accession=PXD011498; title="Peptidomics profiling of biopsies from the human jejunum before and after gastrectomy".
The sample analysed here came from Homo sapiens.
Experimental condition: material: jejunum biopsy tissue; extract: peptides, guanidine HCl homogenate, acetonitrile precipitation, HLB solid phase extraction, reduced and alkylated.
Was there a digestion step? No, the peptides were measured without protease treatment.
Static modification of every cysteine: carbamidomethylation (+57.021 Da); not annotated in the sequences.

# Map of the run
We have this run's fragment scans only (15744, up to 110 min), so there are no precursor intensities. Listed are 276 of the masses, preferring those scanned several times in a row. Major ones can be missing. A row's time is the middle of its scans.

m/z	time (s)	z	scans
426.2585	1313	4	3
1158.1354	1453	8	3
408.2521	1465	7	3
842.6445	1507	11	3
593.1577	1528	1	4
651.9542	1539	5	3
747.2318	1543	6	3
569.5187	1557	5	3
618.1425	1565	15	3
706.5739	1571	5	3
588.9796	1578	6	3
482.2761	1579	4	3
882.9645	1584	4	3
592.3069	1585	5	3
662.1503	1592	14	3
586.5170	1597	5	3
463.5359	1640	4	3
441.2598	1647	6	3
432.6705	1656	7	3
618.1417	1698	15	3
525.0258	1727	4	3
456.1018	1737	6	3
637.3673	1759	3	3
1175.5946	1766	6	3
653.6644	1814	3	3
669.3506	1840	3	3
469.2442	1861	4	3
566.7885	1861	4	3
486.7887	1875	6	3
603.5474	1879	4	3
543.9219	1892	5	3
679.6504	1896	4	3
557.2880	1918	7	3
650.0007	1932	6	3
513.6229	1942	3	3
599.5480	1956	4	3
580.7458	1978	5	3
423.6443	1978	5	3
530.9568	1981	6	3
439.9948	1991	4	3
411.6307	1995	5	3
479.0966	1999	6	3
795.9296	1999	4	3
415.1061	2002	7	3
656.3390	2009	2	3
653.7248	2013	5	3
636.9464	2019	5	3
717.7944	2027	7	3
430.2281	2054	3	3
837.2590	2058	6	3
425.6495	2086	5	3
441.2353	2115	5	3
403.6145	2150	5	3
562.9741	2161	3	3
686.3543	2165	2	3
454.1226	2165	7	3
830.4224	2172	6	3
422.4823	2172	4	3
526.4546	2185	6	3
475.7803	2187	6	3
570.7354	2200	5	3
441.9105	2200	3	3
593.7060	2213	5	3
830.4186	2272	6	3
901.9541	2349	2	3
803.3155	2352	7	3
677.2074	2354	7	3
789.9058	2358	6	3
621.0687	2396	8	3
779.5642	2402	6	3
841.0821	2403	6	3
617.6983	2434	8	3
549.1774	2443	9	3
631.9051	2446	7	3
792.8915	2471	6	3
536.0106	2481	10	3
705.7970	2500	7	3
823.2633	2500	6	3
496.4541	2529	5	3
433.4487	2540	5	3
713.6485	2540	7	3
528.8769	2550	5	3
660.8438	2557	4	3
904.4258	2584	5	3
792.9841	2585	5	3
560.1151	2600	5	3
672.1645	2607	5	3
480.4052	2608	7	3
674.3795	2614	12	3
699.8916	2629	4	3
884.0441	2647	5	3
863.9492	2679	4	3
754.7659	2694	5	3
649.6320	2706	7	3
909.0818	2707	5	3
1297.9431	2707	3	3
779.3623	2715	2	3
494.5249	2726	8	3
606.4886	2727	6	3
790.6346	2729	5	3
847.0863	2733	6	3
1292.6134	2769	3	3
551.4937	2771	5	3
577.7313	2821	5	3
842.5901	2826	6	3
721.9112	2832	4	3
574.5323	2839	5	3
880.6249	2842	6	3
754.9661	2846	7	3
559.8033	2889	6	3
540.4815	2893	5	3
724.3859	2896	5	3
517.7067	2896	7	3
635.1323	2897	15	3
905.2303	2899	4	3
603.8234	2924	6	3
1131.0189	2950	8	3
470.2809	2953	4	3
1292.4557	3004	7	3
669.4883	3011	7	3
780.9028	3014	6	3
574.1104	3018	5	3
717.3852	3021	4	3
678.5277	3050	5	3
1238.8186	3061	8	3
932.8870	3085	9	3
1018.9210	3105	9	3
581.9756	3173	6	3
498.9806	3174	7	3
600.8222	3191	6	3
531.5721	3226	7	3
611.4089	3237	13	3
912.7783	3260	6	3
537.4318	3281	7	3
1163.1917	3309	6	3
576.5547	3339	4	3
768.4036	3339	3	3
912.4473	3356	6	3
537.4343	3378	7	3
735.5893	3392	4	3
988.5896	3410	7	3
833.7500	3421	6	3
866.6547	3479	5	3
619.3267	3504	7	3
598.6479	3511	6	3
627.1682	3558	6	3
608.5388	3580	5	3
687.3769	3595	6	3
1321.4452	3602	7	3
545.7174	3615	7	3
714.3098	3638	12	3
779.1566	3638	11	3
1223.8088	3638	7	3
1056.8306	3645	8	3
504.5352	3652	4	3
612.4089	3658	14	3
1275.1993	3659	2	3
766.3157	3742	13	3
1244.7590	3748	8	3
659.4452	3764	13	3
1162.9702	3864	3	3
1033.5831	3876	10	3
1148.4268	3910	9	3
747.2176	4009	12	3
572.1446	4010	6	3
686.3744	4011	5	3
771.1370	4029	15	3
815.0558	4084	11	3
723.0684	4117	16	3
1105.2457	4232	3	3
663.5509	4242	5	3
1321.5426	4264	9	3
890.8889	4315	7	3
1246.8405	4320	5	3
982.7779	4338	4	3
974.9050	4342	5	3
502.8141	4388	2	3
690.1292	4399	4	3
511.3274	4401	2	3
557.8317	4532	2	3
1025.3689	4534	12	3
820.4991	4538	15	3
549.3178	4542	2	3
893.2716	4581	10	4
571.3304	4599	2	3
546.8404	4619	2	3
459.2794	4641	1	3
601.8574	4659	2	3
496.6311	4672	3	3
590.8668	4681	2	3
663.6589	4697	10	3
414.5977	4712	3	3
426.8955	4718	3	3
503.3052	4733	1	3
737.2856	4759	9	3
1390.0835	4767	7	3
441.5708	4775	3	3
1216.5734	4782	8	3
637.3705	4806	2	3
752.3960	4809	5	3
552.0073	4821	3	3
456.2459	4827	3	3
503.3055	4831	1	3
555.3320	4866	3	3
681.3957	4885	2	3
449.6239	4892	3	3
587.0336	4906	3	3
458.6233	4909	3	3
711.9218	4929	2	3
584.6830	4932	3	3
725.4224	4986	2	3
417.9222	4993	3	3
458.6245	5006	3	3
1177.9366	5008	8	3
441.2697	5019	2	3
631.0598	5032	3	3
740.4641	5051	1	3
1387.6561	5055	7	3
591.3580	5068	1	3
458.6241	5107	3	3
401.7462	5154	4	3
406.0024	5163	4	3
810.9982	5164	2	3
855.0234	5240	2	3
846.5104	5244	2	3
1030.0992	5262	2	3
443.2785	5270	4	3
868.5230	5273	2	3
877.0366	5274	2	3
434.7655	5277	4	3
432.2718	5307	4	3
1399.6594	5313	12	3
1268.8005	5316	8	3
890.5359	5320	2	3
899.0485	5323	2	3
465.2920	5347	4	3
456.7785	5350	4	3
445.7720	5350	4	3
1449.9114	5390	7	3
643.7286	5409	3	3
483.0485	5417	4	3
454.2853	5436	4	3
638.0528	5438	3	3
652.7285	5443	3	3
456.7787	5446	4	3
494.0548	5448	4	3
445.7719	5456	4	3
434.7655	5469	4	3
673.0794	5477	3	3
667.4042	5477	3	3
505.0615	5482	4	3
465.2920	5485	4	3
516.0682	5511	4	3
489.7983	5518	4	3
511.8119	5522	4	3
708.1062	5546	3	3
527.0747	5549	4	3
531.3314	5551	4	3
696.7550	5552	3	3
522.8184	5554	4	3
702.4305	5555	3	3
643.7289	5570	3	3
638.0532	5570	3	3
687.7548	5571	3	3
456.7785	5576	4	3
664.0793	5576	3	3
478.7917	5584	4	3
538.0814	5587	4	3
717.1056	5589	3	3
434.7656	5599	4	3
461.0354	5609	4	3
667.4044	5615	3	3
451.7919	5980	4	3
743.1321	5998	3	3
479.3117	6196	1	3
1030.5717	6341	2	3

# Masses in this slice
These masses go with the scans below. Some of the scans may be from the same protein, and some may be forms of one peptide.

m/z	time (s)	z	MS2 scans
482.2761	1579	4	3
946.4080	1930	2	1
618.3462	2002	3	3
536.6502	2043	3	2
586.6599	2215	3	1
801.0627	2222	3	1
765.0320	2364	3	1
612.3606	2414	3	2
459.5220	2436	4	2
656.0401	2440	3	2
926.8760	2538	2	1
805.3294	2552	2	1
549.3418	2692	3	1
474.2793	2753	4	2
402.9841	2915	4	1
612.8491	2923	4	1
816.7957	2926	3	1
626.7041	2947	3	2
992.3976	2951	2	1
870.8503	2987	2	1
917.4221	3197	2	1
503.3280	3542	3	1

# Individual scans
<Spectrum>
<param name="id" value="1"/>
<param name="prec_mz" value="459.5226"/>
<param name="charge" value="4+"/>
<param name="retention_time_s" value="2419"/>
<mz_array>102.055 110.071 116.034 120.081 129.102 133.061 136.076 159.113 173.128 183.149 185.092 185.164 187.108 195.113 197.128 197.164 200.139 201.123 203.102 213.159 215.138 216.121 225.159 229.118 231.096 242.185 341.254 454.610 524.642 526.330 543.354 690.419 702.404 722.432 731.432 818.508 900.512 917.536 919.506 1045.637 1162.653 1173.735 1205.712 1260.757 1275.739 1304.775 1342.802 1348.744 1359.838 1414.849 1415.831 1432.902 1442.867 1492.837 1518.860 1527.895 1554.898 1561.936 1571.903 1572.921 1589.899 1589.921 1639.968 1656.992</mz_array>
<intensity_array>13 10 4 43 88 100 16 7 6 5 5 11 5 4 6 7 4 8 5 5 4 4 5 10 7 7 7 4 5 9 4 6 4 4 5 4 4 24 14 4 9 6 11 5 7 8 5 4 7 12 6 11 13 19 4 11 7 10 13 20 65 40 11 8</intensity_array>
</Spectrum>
Interpretation: KLVTTFKNIKSVTELN [high]
Fragment ions:
y1: 133.06
F immonium: 120.08
b14: 1589.92
b13-H2O: 1442.87
E immonium: 102.06
b14-H2O: 1571.90
a14: 1561.94
y2-NH3: 229.12
b5-NH3: 526.33
b3: 341.25
b12: 1359.84
b2: 242.19
b6: 690.42
b10: 1173.74
b11: 1260.76
b12-NH3: 1342.80
b2-NH3: 225.16
b7: 818.51
b5: 543.35
b13-NH3(2+): 722.43
b9: 1045.64
y1-NH3: 116.03

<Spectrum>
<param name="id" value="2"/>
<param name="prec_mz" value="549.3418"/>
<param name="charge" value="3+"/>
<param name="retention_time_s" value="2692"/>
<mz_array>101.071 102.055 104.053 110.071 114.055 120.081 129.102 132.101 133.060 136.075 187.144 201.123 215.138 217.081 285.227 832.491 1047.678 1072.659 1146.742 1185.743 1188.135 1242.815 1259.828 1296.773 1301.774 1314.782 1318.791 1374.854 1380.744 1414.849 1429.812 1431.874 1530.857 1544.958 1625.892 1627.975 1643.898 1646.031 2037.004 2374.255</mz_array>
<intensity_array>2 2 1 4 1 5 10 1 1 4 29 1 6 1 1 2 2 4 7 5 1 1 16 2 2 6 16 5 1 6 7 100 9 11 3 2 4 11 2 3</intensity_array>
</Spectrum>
Interpretation: TLGDIVFKRISKRI [high]
Fragment ions:
y12: 1431.87
a2: 187.14
y10: 1259.83
y13: 1544.96
y9: 1146.74
b2: 215.14
y12-NH3: 1414.85
F immonium: 120.08
y11: 1374.85
y8: 1047.68
int. IS: 201.12
y1: 132.10

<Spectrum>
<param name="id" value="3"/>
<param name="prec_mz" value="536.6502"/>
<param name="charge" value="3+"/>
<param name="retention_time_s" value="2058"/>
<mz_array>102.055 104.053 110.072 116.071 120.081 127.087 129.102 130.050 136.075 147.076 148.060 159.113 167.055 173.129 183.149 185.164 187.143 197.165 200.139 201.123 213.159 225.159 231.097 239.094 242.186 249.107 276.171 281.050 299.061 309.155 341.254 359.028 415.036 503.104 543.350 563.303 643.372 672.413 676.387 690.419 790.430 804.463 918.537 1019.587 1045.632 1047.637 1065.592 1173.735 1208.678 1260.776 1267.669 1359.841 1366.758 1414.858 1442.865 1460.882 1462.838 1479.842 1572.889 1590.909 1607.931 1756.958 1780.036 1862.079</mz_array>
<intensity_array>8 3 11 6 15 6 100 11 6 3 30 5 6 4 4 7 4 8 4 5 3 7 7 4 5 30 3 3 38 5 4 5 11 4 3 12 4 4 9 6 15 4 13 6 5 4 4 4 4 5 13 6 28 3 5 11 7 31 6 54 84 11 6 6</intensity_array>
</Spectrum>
Relative to scan 1, this peptide measures about 227.13 Da lighter. Recurring here: scan 1's b2, b3, b5, b6, b9, b10, b11 and b12.
Interpretation: KLVTTFKNIKSVTE [high]
Fragment ions:
precursor: 1607.93
y13: 1479.84
y1: 148.06
y2: 249.11
y12: 1366.76
F immonium: 120.08
y7: 790.43
y5: 563.30
b13: 1460.88
y1-H2O: 130.05
y6: 676.39
E immonium: 102.06
b2-NH3: 225.16
y2-H2O: 231.10
b12: 1359.84
b6: 690.42
b2: 242.19
b11: 1260.78
b13-H2O: 1442.87
b9: 1045.63
b10: 1173.74
y9: 1065.59
b3: 341.25
b6-H2O: 672.41
b5: 543.35

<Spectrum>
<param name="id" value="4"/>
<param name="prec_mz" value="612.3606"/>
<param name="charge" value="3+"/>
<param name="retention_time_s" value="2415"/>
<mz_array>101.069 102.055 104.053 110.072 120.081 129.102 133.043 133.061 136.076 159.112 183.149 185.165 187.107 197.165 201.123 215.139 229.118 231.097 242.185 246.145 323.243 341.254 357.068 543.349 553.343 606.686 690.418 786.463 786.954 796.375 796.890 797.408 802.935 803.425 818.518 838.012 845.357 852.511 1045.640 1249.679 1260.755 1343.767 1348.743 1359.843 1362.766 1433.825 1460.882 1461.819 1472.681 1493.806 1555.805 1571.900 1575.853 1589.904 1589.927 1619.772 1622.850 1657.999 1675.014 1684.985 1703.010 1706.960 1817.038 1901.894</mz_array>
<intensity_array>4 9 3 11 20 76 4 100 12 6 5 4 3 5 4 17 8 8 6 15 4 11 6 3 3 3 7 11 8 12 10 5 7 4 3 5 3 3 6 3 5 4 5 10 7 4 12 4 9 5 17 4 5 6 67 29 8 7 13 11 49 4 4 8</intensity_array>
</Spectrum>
The same neutral mass as scan 1, at another charge and at about the same time. The peaks in common include that scan's b3, b5, b6, b7, b9, b12, b14 and y1.
Interpretation: KLVTTFKNIKSVTELN [high]
Fragment ions:
y1: 133.06
b14: 1589.93
b15: 1703.01
F immonium: 120.08
y2: 246.15
a15: 1675.01
b13: 1460.88
b3: 341.25
b14-H2O(2+): 786.46
b15-H2O: 1684.99
b12: 1359.84
E immonium: 102.06
b14-NH3(2+): 786.95
int. TE: 231.10
y2-NH3: 229.12
b6: 690.42
int. SV-CO: 159.11
b9: 1045.64
b2: 242.19
y15: 1706.96
int. VT: 201.12
b3-H2O: 323.24
b7: 818.52
int. SV: 187.11
b5: 543.35
precursor-NH3(3+): 606.69

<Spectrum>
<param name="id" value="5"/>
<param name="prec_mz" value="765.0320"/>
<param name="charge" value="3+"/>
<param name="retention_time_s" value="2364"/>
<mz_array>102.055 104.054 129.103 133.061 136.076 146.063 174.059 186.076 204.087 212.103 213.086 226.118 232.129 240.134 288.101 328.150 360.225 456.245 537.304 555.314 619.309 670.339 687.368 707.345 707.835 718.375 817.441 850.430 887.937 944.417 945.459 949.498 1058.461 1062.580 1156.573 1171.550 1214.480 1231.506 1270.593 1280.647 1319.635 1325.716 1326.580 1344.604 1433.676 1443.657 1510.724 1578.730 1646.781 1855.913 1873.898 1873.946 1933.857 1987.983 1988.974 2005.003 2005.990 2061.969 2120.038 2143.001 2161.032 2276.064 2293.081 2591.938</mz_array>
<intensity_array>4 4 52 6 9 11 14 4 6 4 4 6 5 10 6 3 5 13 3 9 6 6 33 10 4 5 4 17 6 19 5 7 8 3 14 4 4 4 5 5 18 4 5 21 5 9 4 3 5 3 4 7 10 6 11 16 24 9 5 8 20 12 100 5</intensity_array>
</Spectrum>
Interpretation: [Acetyl]-MNPNCARCGKIVYPTEKVN [high]
Fragment ions:
precursor: 2293.08
y6: 687.37
y17: 2005.99
b11: 1344.60
b18: 2161.03
y7: 850.43
b1: 174.06
int. PTEK: 456.25
y17-NH3: 1988.97
a1: 146.06
b16: 1933.86
y18(3+): 707.35
b17: 2061.97
int. PTEKV: 555.31
Y immonium: 136.08
b12: 1443.66
b18-H2O: 2143.00
y8: 949.50
y17-H2O: 1987.98
y1: 133.06
b2: 288.10
y6-NH3: 670.34
y2: 232.13
b11-H2O: 1326.58
y3: 360.23
y18: 2120.04
M immonium: 104.05
b10-NH3: 1214.48
E immonium: 102.06
b10: 1231.51
int. PTE: 328.15
y9: 1062.58

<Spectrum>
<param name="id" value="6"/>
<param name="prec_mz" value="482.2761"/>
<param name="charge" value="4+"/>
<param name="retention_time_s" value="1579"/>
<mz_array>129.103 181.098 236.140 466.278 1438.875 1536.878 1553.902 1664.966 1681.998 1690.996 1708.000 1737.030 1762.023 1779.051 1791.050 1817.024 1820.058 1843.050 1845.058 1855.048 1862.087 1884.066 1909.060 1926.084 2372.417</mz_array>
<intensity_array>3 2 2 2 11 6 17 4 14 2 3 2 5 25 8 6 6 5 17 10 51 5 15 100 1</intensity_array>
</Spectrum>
Interpretation: M[Oxidation]PKDIQLARRIRGERA [fairly high]
Fragment ions:
precursor: 1926.08
y15: 1779.05
y13: 1553.90
y14: 1682.00
y12: 1438.88
y13-NH3: 1536.88
y15-NH3: 1762.02
y14-NH3: 1664.97
precursor-CH4SO(4+): 466.28
b2-CH4SO: 181.10

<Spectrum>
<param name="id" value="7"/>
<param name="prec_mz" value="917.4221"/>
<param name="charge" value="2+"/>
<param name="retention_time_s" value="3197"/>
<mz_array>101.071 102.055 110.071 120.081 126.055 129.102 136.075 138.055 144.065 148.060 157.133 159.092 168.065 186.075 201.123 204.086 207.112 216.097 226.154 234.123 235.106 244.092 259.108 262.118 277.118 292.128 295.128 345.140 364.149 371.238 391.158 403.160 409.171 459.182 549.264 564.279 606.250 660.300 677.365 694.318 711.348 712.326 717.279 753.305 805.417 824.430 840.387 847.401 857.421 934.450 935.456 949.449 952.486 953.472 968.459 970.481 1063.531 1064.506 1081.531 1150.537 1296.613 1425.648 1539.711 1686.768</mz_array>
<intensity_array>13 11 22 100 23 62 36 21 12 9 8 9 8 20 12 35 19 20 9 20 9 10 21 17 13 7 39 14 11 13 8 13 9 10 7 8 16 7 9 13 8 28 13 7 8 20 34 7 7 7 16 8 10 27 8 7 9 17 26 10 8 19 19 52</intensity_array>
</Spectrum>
Interpretation: [Acetyl]-SFSGKYQLQSQENFE [high]
Fragment ions:
F immonium: 120.08
b14: 1686.77
y2: 295.13
Y immonium: 136.08
b7: 840.39
b6: 712.33
b8: 953.47
b9: 1081.53
b2-H2O: 259.11
int. QS: 216.10
int. NF-CO: 234.12
b12: 1425.65
b13: 1539.71
int. FS-CO: 207.11
b9-NH3: 1064.51
int. NF: 262.12
b8-H2O: 935.46
int. SQE: 345.14
b6-H2O: 694.32
b4-H2O: 403.16
b2: 277.12
Q immonium: 101.07
a1: 102.06
b3: 364.15
int. SQEN: 459.18
int. EN: 244.09
y3: 409.17
y1: 148.06
int. FS: 235.11
b11: 1296.61
y3-H2O: 391.16
int. YQ: 292.13
y6: 753.31
b5: 549.26

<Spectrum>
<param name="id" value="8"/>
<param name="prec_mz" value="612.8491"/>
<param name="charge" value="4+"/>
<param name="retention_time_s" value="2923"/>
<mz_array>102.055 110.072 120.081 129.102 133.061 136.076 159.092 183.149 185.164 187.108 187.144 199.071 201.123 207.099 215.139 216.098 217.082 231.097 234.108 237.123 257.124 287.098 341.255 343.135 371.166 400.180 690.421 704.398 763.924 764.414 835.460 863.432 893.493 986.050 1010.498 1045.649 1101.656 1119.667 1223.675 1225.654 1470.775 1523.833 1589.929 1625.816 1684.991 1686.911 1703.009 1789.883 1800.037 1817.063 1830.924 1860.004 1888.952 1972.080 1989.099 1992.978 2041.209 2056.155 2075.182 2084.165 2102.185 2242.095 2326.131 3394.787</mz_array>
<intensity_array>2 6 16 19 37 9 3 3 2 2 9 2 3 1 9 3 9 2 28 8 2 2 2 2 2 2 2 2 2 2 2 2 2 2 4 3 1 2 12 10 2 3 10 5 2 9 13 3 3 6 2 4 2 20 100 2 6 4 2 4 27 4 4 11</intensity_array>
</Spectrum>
Against scan 1, this peptide measures about 613.31 Da heavier. Recurring here: that scan's b3, b6, b9, b14 and y1.
Interpretation: KLVTTFKNIKSVTELNGDIITN [fairly high]
Fragment ions:
b18: 1989.10
y1: 133.06
y2: 234.11
b19: 2102.19
b18-NH3: 1972.08
F immonium: 120.08
b15: 1703.01
b14: 1589.93
y2-NH3: 217.08
int. IT-CO: 187.14
int. IT: 215.14
b16: 1817.06
b19-H2O: 2084.17
y2-H2O: 216.10
b9: 1045.65
b16-NH3: 1800.04
int. VT: 201.12
int. NGD: 287.10
b15-H2O: 1684.99
int. TE: 231.10
E immonium: 102.06
b3: 341.26
b6: 690.42
int. LNGD: 400.18
b18-H2O(2+): 986.05
int. SV: 187.11

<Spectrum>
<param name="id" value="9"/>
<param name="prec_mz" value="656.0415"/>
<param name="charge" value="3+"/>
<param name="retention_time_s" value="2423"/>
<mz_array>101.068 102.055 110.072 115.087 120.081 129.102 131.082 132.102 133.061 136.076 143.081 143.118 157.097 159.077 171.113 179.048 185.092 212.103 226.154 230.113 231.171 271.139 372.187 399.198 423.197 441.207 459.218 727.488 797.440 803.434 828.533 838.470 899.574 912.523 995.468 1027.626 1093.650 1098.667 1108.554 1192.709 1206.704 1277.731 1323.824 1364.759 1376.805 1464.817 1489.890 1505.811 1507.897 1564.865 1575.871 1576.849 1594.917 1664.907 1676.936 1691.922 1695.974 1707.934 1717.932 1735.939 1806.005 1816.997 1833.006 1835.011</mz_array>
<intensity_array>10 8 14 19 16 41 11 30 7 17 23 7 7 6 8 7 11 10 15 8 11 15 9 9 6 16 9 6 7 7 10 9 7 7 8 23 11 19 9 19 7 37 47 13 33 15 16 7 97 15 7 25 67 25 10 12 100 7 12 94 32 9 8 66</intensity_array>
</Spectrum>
Interpretation: AAQTSPSPKAGAATGRIVAVI [high]
Fragment ions:
y18: 1695.97
y16: 1507.90
b19: 1735.94
y17: 1594.92
b20: 1835.01
y14: 1323.82
y19-H2O: 1806.01
y1: 132.10
b18: 1664.91
y11: 1027.63
b2: 143.08
a2: 115.09
y12: 1098.67
y16-H2O: 1489.89
b5-H2O: 441.21
b3: 271.14
int. PK: 226.15
b19-H2O: 1717.93
int. TG-CO: 131.08
int. SP: 185.09
y2: 231.17
int. QT-H2O: 212.10
y8: 828.53
b5: 459.22
b20-H2O: 1817.00
b4: 372.19
int. QT: 230.11
int. VA: 171.11
int. VA-CO: 143.12
y9: 899.57
y19(2+): 912.52
int. SP-CO: 157.10
y7: 727.49
int. TG: 159.08

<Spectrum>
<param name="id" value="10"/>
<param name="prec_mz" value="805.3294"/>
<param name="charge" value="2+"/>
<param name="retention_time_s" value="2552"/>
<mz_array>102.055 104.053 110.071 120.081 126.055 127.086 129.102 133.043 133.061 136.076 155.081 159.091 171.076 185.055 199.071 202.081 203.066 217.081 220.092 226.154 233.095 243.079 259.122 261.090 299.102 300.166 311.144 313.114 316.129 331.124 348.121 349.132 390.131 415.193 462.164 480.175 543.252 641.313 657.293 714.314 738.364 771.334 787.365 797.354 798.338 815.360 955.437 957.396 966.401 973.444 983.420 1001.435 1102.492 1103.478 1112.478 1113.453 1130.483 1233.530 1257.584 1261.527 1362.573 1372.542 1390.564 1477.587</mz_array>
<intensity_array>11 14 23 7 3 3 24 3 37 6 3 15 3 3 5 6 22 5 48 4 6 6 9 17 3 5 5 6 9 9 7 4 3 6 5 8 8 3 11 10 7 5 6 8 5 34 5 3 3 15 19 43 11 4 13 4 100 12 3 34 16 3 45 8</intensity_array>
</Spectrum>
Interpretation: [Acetyl]-TRDQNGTWEMESN [high]
Fragment ions:
b9: 1130.48
y2: 220.09
b11: 1390.56
b8: 1001.44
y1: 133.06
b7: 815.36
b10: 1261.53
y2-NH3: 203.07
int. EM: 261.09
a11: 1362.57
W immonium: 159.09
a8: 973.44
M immonium: 104.05
b9-H2O: 1112.48
a10: 1233.53
a9: 1102.49
E immonium: 102.06
b5: 657.29
b6: 714.31
int. WE: 316.13
y3-H2O: 331.12
b4: 543.25
y4: 480.18
b12: 1477.59
b7-H2O: 797.35
int. MES: 348.12
y2-H2O: 202.08
int. EM-CO: 233.10
b3: 415.19
a7: 787.37
int. EM-H2O: 243.08
int. ES-H2O: 199.07
int. ES: 217.08
b7-NH3: 798.34
b2: 300.17
y4-H2O: 462.16
b9-NH3: 1113.45
y3: 349.13
int. EME: 390.13

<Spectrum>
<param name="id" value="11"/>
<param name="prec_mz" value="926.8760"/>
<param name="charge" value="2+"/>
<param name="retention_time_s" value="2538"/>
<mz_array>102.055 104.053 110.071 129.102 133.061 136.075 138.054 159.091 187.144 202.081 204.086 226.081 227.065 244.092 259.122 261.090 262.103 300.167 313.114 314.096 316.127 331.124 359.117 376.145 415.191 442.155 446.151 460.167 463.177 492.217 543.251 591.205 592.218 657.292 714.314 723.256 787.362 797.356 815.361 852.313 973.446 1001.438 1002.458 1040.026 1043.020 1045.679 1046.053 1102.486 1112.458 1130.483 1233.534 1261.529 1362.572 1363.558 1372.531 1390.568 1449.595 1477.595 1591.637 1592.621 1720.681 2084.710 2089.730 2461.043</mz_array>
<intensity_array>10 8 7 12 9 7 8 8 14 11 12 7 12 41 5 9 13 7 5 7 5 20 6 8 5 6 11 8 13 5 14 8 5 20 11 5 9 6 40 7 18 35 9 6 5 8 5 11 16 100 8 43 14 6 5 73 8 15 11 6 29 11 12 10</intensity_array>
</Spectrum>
Relative to scan 10, the neutral mass is about 243.09 Da heavier. Shared peaks include that scan's b6, b7, b8, b9, b10, b11, b12 and y1. Shifted by that mass: scan 10's y2 to 463.18 (y4 here), y3 to 592.22 (y5 here), y4 to 723.26 (y6 here).
Interpretation: [Acetyl]-TRDQNGTWEMESNEN [high]
Fragment ions:
b9: 1130.48
b11: 1390.57
b10: 1261.53
y2-H2O: 244.09
b7: 815.36
b8: 1001.44
b14: 1720.68
int. ESN: 331.12
b5: 657.29
a8: 973.45
b12: 1477.60
a11: 1362.57
b4: 543.25
y4: 463.18
y2: 262.10
y4-NH3: 446.15
b6: 714.31
b13: 1591.64
int. SN: 202.08
a9: 1102.49
E immonium: 102.06
int. EM: 261.09
y1: 133.06
a7: 787.36
a12: 1449.60
y3: 376.15
W immonium: 159.09
a10: 1233.53
int. ESNE: 460.17
M immonium: 104.05
b2: 300.17
y3-NH3: 359.12
b7-H2O: 797.36
int. ESN-H2O: 313.11
y5: 592.22
int. WE: 316.13
y6: 723.26
b8-H2O(2+): 492.22
b3: 415.19

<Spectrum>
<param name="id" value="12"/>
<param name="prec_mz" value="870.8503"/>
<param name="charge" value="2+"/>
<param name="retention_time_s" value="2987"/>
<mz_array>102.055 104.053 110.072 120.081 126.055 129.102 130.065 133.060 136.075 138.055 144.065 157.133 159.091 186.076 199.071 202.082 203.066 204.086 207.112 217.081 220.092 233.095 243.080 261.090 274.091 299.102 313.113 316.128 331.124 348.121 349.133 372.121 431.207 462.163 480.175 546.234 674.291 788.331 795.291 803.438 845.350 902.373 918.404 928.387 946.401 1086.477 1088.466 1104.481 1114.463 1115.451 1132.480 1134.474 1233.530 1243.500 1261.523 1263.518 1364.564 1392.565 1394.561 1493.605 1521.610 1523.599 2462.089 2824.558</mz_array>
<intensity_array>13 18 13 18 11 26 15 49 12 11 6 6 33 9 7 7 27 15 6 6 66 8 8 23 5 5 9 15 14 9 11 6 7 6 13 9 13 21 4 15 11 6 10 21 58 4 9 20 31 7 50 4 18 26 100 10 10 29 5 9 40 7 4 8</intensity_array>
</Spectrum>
Against scan 10, this peptide measures about 131.04 Da heavier. Recurring here: scan 10's y1, y2, y3 and y4. Moved by the same mass: that scan's b2 to 431.21 (b3 here), b3 to 546.23 (b4 here), b4 to 674.29 (b5 here), b5 to 788.33 (b6 here), b6 to 845.35 (b7 here).
Interpretation: [Acetyl]-MTRDQNGTWEMESN [high]
Fragment ions:
b10: 1261.52
y2: 220.09
b8: 946.40
b9: 1132.48
y1: 133.06
b12: 1521.61
W immonium: 159.09
b9-H2O: 1114.46
b11: 1392.57
y2-NH3: 203.07
int. EM: 261.09
b8-H2O: 928.39
b6: 788.33
a9: 1104.48
M immonium: 104.05
a10: 1233.53
int. WE: 316.13
y3-H2O: 331.12
y4: 480.18
E immonium: 102.06
b5: 674.29
b7: 845.35
y3: 349.13
a8: 918.40
a11: 1364.56
b4: 546.23
int. MES: 348.12
a12: 1493.61
int. EM-H2O: 243.08
int. EM-CO: 233.10
y2-H2O: 202.08
b9-NH3: 1115.45
int. ES-H2O: 199.07
b3: 431.21
int. ES: 217.08
y4-H2O: 462.16
y6: 795.29

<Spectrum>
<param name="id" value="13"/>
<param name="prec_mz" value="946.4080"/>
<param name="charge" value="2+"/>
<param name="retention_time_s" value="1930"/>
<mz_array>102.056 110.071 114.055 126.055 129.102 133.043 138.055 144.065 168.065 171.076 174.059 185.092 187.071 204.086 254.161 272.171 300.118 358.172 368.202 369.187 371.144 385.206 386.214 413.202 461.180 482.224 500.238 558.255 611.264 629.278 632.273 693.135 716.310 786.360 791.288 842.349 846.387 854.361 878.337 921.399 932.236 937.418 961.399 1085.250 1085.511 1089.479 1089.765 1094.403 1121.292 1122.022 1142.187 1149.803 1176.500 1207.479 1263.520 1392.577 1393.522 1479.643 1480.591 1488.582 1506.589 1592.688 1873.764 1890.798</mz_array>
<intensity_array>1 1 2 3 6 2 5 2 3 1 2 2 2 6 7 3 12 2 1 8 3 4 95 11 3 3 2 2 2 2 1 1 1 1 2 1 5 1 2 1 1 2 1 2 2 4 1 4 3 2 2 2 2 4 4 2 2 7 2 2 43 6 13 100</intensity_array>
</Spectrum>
Interpretation: [Acetyl]-AADISESSGADCKGDPRN [high]
Fragment ions:
y3: 386.21
b15: 1506.59
b3: 300.12
b4: 413.20
y3-NH3: 369.19
int. PR: 254.16
y15: 1592.69
y7: 846.39
y12: 1263.52
a4: 385.21
y10: 1089.48
b5-H2O: 482.22
int. DCKG: 461.18
y11: 1176.50
y13: 1392.58
b5: 500.24
int. AD: 187.07
b6-H2O: 611.26
b6: 629.28
b1: 114.06
b15-H2O: 1488.58
C(cam) immonium: 133.04
precursor-H2O(2+): 937.42
y5: 558.26
b2: 185.09
y16(2+): 854.36
y3-H2O: 368.20
b9-H2O: 842.35
y8: 961.40
b7: 716.31
E immonium: 102.06
y12(2+): 632.27

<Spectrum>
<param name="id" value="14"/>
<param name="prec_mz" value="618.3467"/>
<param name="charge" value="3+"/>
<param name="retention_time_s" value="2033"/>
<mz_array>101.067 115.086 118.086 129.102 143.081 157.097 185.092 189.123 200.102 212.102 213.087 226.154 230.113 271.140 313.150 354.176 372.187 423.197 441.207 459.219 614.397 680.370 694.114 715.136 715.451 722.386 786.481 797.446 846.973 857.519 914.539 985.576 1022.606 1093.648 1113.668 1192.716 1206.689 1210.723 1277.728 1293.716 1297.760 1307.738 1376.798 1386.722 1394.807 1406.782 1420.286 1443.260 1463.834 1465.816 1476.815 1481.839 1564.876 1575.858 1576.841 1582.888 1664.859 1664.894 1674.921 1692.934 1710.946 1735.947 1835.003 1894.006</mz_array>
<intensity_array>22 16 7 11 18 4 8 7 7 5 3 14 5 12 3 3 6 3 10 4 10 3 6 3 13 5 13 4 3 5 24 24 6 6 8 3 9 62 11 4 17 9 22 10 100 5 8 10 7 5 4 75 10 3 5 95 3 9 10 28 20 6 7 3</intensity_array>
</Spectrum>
Against scan 9, this peptide measures about 113.08 Da lighter. The peaks in common include scan 9's b2, b3, b4, b5, b18 and b19. Moved by the same mass: scan 9's y2 to 118.09 (y1 here), y7 to 614.40 (y6 here), y8 to 715.45 (y7 here), y9 to 786.48 (y8 here), y11 to 914.54 (y10 here).
Interpretation: AAQTSPSPKAGAATGRIVAV [high]
Fragment ions:
y15: 1394.81
y17: 1582.89
y16: 1481.84
y13: 1210.72
y18-H2O: 1692.93
y11: 985.58
y10: 914.54
y15-H2O: 1376.80
y18: 1710.95
b2: 143.08
y14: 1297.76
a2: 115.09
int. PK: 226.15
y7: 715.45
y8: 786.48
b3: 271.14
b5-H2O: 441.21
y17-H2O: 1564.88
y6: 614.40
b18: 1664.89
y12: 1113.67
int. SP: 185.09
y2: 189.12
y16-H2O: 1463.83
y1: 118.09
int. AQ: 200.10
b4: 372.19
b19: 1735.95
int. QT: 230.11
int. QT-H2O: 212.10
y9: 857.52
b5: 459.22
int. SP-CO: 157.10
y13-H2O: 1192.72
y18-H2O(2+): 846.97
b4-H2O: 354.18

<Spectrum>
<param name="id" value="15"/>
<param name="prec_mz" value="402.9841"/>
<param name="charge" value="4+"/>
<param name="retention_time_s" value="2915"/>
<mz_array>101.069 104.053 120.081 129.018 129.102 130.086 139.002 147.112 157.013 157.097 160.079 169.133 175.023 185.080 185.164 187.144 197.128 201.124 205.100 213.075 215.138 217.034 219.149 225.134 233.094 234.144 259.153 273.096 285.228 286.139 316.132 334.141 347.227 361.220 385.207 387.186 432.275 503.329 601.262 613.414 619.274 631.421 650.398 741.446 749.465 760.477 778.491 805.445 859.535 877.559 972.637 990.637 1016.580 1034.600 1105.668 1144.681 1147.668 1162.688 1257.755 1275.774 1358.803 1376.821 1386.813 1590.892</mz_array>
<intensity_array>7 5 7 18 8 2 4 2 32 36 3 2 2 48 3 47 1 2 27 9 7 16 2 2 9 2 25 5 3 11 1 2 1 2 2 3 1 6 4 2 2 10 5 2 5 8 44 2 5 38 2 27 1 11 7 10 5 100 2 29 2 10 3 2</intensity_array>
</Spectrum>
Interpretation: TMTLGDIVFKRISK [high]
Fragment ions:
y10: 1162.69
int. TL-CO: 187.14
y6: 778.49
y7: 877.56
y11: 1275.77
a2: 205.10
y8: 990.64
int. LGD: 286.14
y5: 631.42
y10-H2O: 1144.68
y12: 1376.82
b2: 233.09
y1-H2O: 129.10
y6-H2O: 760.48
int. TL: 215.14
y9: 1105.67
F immonium: 120.08
y4: 503.33
M immonium: 104.05
b6-H2O: 601.26
int. TLGD: 387.19
y1: 147.11
int. IS: 201.12
int. GDIV: 385.21
y2: 234.14
y12-H2O: 1358.80
b3: 334.14
y8-H2O: 972.64
y11-H2O: 1257.76
y1-NH3: 130.09
y5-H2O: 613.41
b6: 619.27
int. TL-H2O: 197.13
b3-H2O: 316.13
y3: 347.23

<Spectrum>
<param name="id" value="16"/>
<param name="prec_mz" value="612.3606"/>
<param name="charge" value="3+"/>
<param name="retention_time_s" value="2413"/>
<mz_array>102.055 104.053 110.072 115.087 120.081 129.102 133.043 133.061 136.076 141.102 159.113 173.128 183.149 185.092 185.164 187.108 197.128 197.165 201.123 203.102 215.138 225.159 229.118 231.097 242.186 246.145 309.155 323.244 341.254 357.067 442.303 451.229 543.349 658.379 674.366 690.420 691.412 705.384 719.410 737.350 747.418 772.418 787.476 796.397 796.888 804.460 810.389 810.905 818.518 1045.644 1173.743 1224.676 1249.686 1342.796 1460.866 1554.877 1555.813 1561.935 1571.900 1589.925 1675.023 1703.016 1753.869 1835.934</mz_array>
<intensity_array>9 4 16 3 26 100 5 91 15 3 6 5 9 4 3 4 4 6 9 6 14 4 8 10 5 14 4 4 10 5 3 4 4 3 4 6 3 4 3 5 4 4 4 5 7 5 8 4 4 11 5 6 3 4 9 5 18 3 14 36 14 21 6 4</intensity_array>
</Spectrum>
The same precursor as scan 4 and at about the same time. Shared peaks include scan 4's b6, b7, b9, b13, b14, b15, y1 and y2.
Interpretation: KLVTTFKNIKSVTELN [high]
Fragment ions:
y1: 133.06
b14: 1589.93
F immonium: 120.08
b15: 1703.02
b14-H2O: 1571.90
y2: 246.15
a15: 1675.02
b9: 1045.64
b3: 341.25
int. TE: 231.10
E immonium: 102.06
int. VT: 201.12
b13: 1460.87
y2-NH3: 229.12
int. SV-CO: 159.11
b6: 690.42
int. TT: 203.10
b2: 242.19
b10: 1173.74
int. VT-CO: 173.13
b3-H2O: 323.24
b2-NH3: 225.16
b12-NH3: 1342.80
b7: 818.52
b5: 543.35
int. TT-H2O: 185.09
int. SV: 187.11
y7-H2O: 772.42
a14: 1561.94
b4: 442.30

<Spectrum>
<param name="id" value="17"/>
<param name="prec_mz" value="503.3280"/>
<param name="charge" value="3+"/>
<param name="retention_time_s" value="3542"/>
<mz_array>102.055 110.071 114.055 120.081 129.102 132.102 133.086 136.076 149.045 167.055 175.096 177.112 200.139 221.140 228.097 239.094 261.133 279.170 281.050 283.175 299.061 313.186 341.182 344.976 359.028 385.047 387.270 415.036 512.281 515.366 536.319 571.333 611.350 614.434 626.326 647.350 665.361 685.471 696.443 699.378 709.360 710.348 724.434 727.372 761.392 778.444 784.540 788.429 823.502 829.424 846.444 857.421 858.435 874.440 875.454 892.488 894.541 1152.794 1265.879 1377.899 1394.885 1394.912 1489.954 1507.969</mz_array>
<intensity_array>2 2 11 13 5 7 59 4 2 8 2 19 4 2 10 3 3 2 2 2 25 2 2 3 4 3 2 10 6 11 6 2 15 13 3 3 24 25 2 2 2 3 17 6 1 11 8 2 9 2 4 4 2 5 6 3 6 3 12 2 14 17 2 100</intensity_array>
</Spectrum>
Interpretation: [Acetyl]-AELRVLVAVKRVI [high]
Fragment ions:
precursor: 1507.97
y6: 685.47
b6: 724.43
y12: 1394.91
b5: 611.35
y5: 614.43
y11: 1265.88
y4: 515.37
b1: 114.06
b7: 823.50
y7: 784.54
y1: 132.10
b4: 512.28
b8: 894.54
y10: 1152.79
y3: 387.27
E immonium: 102.06
y12-NH3: 1377.90
a6: 696.44

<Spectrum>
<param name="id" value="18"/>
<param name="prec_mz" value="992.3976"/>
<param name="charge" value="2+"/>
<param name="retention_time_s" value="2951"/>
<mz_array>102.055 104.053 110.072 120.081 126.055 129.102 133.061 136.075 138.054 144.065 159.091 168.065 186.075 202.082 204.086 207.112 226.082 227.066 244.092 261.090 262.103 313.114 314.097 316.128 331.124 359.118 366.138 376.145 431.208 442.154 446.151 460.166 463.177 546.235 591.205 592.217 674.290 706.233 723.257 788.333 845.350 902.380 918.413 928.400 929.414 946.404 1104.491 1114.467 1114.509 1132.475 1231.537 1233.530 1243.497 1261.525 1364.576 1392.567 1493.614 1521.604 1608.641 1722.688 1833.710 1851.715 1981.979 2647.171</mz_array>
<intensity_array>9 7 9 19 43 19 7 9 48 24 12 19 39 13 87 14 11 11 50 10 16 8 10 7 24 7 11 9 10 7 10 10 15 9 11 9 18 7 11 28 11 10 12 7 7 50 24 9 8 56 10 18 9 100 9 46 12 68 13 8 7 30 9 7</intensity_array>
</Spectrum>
Against scan 11, this peptide measures about 131.04 Da heavier. Recurring here: that scan's y1, y2, y3, y4, y5 and y6. Moved by the same mass: scan 11's b2 to 431.21 (b3 here), b3 to 546.24 (b4 here), b4 to 674.29 (b5 here), b5 to 788.33 (b6 here), b6 to 845.35 (b7 here).
Interpretation: [Acetyl]-MTRDQNGTWEMESNEN [high]
Fragment ions:
b10: 1261.53
b12: 1521.60
b9: 1132.48
y2-H2O: 244.09
b8: 946.40
b11: 1392.57
b15: 1851.72
b6: 788.33
a9: 1104.49
int. ESN: 331.12
a10: 1233.53
b5: 674.29
y2: 262.10
y4: 463.18
int. SN: 202.08
b13: 1608.64
a12: 1493.61
W immonium: 159.09
a8: 918.41
b7: 845.35
y6: 723.26
b3: 431.21
y4-NH3: 446.15
int. EM: 261.09
int. ESNE: 460.17
y5: 592.22
y3: 376.15
a11: 1364.58
b4: 546.24
E immonium: 102.06
b10-H2O: 1243.50
b9-H2O: 1114.47
int. ESN-H2O: 313.11
b14: 1722.69
M immonium: 104.05
y1: 133.06
y3-NH3: 359.12
b15-H2O: 1833.71
y6-NH3: 706.23
int. WE: 316.13
b8-H2O: 928.40

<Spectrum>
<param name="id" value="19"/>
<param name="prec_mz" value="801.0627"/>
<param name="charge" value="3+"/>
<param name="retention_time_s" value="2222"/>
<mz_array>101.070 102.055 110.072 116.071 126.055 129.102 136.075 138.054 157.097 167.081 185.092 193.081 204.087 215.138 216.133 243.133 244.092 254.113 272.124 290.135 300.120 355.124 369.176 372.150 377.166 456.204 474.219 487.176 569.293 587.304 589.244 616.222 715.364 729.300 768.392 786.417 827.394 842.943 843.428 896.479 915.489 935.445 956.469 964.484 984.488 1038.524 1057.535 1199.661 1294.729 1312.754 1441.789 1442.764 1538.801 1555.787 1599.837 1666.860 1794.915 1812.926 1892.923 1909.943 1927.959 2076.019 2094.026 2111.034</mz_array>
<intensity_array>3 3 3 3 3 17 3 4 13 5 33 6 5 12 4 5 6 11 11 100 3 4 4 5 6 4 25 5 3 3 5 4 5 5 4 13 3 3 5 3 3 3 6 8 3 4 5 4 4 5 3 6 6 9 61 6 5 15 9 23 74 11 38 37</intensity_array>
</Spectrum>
Interpretation: EISKEQAKATLLEDQQDPSPSS [high]
Fragment ions:
y3: 290.14
b17: 1927.96
b19-H2O: 2094.03
int. PS: 185.09
y5: 474.22
b17-H2O: 1909.94
b16: 1812.93
int. PS-CO: 157.10
a2: 215.14
y3-H2O: 272.12
b17(2+): 964.48
b14-H2O: 1538.80
y4: 377.17
b15-H2O: 1666.86
y2: 193.08
int. DQ: 244.09
b16-H2O: 1794.92
y6: 589.24
b6: 715.36
int. DQQ: 372.15
int. PS-H2O: 167.08
b12: 1312.75
int. DQQD: 487.18
b2: 243.13
b7-H2O: 768.39
b12-H2O: 1294.73
int. SK: 216.13
y5-H2O: 456.20
b11: 1199.66
int. PSPS: 369.18
b15(2+): 842.94
b13: 1441.79
a1: 102.06
b8-H2O: 896.48
b5: 587.30
Q immonium: 101.07
int. DPS: 300.12
b5-H2O: 569.29

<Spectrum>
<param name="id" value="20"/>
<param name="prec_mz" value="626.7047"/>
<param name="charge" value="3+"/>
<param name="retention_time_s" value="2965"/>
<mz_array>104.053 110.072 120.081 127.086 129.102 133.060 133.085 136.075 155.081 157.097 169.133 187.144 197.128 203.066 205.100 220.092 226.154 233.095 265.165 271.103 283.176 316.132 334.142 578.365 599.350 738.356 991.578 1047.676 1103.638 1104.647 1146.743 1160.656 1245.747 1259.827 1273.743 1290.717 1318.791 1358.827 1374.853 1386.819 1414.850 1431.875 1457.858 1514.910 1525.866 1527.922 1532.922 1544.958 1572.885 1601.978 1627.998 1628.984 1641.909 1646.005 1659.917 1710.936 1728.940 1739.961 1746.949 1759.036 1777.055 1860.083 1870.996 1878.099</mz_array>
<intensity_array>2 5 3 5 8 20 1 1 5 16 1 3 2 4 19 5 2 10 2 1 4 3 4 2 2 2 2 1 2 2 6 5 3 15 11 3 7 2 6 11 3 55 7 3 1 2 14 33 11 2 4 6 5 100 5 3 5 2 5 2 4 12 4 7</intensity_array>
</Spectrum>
Relative to scan 2, the neutral mass is about 232.09 Da heavier. Recurring here: that scan's y8, y9, y10, y11, y12 and y13.
Interpretation: TMTLGDIVFKRISKRI [high]
Fragment ions:
y14: 1646.01
y12: 1431.88
y13: 1544.96
a2: 205.10
y10: 1259.83
b14-H2O: 1572.89
b2: 233.10
precursor: 1878.10
y14-NH3: 1628.98
y11: 1374.85
y9: 1146.74
y14-H2O: 1628.00
b3: 334.14
y15: 1777.06
b3-H2O: 316.13
y12-NH3: 1414.85
F immonium: 120.08
y15-H2O: 1759.04
y13-NH3: 1527.92
M immonium: 104.05
y8: 1047.68

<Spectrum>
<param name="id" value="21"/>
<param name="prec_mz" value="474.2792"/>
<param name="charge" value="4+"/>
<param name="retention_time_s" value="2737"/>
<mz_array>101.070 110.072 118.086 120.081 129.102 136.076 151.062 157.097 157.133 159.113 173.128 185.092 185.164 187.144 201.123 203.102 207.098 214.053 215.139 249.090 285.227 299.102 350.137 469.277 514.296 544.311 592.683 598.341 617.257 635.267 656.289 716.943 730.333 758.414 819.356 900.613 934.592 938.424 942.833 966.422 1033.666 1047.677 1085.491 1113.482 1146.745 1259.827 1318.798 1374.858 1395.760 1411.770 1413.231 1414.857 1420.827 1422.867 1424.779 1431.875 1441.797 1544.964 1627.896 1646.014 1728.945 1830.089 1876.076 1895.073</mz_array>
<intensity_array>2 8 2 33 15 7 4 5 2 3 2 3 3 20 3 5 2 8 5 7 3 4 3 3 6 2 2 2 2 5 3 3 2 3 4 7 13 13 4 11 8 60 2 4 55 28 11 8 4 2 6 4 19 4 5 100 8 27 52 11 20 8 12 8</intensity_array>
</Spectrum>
Relative to scan 20, this peptide measures about 16.00 Da heavier. The peaks in common include scan 20's y8, y9, y10, y11, y12, y13 and y14. Shifted by that mass: that scan's b2 to 249.09, b3 to 350.14.
Interpretation: TM[Oxidation]TLGDIVFKRISKRI [high]
Fragment ions:
y12: 1431.88
y8: 1047.68
y9: 1146.75
F immonium: 120.08
y10: 1259.83
y13: 1544.96
int. TL-CO: 187.14
y14: 1646.01
y11: 1374.86
b2: 249.09
y7: 900.61
int. TL: 215.14
b6: 635.27
y12-NH3: 1414.86
int. IS: 201.12
b3: 350.14
b2-CH4SO: 185.09
b6-H2O: 617.26
int. IS-CO: 173.13

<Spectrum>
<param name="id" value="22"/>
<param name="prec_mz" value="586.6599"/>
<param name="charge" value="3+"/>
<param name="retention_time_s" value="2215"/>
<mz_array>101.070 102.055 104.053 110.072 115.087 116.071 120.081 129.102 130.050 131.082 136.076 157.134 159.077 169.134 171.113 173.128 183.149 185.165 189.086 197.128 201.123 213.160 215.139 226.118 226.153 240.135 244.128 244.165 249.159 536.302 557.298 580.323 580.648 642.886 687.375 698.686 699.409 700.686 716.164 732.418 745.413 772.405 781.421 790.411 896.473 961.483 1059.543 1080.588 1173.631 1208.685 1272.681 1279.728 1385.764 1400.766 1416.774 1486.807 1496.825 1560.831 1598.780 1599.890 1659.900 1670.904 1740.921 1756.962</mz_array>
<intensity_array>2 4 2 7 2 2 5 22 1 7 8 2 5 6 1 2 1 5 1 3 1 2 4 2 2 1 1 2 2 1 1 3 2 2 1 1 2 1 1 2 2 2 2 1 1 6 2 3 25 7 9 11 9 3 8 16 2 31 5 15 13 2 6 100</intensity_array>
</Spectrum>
Interpretation: SALSDLHAHKLRVDPV [fairly high]
Fragment ions:
b11: 1173.63
y13: 1486.81
y14: 1599.89
H immonium: 110.07
a2: 131.08
b2: 159.08
y2: 215.14
y2-H2O: 197.13
a3: 244.17
y15: 1670.90
precursor-H2O(3+): 580.65
y11(2+): 642.89
b14(2+): 772.41

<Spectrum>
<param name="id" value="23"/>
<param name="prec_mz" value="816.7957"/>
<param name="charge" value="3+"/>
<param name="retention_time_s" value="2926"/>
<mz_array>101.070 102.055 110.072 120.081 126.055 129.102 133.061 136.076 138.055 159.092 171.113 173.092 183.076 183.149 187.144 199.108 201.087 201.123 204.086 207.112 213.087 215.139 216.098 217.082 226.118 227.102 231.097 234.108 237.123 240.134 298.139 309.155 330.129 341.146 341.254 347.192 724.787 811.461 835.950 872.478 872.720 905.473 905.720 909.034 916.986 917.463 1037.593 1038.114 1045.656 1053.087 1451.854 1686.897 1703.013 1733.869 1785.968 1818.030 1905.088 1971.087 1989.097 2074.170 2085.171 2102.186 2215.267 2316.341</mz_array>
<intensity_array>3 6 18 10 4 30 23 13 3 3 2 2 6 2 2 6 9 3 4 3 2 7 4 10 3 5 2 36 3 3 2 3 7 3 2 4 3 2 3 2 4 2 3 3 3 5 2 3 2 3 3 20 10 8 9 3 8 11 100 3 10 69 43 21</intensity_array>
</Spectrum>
The same neutral mass as scan 8, in a different charge state and at about the same time. The peaks in common include that scan's b3, b15, b18, b19, y1 and y2.
Interpretation: KLVTTFKNIKSVTELNGDIITN [fairly high]
Fragment ions:
b18: 1989.10
b19: 2102.19
b20: 2215.27
y2: 234.11
y1: 133.06
b21: 2316.34
b18-H2O: 1971.09
b19-NH3: 2085.17
F immonium: 120.08
b15: 1703.01
y2-NH3: 217.08
int. IT: 215.14
E immonium: 102.06
y2-H2O: 216.10
y3: 347.19
int. VT: 201.12
b16(2+): 909.03
b3: 341.25
int. IT-CO: 187.14
int. TE: 231.10
int. TE-H2O: 213.09

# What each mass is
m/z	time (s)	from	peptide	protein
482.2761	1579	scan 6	M[Oxidation]PKDIQLARRIRGERA	H3-3A (or a close relative)
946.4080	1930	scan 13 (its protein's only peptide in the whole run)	[Acetyl]-AADISESSGADCKGDPRN	DENR (rests on one peptide)
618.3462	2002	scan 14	AAQTSPSPKAGAATGRIVAV	ATP5F1B
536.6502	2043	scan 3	KLVTTFKNIKSVTE	FABP1
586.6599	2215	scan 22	SALSDLHAHKLRVDPV	HBA1 (or a close relative)
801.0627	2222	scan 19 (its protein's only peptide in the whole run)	EISKEQAKATLLEDQQDPSPSS	EML4 (rests on one peptide)
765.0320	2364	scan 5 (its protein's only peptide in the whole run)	[Acetyl]-MNPNCARCGKIVYPTEKVN	LASP1 (rests on one peptide)
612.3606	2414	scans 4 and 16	KLVTTFKNIKSVTELN	FABP1
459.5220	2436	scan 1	KLVTTFKNIKSVTELN	FABP1
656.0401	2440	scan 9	AAQTSPSPKAGAATGRIVAVI	ATP5F1B
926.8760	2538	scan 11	[Acetyl]-TRDQNGTWEMESNEN	RBP2
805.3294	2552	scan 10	[Acetyl]-TRDQNGTWEMESN	RBP2
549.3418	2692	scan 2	TLGDIVFKRISKRI	FABP1
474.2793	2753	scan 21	TM[Oxidation]TLGDIVFKRISKRI	FABP1
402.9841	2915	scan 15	TMTLGDIVFKRISK	FABP1
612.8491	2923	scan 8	KLVTTFKNIKSVTELNGDIITN	FABP1
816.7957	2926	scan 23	KLVTTFKNIKSVTELNGDIITN	FABP1
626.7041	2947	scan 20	TMTLGDIVFKRISKRI	FABP1
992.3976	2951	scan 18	[Acetyl]-MTRDQNGTWEMESNEN	RBP2
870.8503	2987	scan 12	[Acetyl]-MTRDQNGTWEMESN	RBP2
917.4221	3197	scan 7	[Acetyl]-SFSGKYQLQSQENFE	FABP1
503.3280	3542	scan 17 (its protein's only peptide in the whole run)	[Acetyl]-AELRVLVAVKRVI	ETFB (rests on one peptide)

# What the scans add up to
- Scans 1, 2, 3, 4, 7, 8, 15, 16, 20, 21 and 23: 7 peptides of Fatty acid-binding protein, liver (FABP1, P07148). These scans cover residues 2-16 and 90-127 of its 127 residues.
- Scans 9 and 14: 2 peptides of ATP synthase F(1) complex subunit beta, mitochondrial (ATP5F1B, P06576). These scans cover residues 47-67 of its 529 residues.
- Scans 10, 11, 12 and 18: 4 peptides of Retinol-binding protein 2 (RBP2, P50120). These scans cover residues 1-16 of its 134 residues.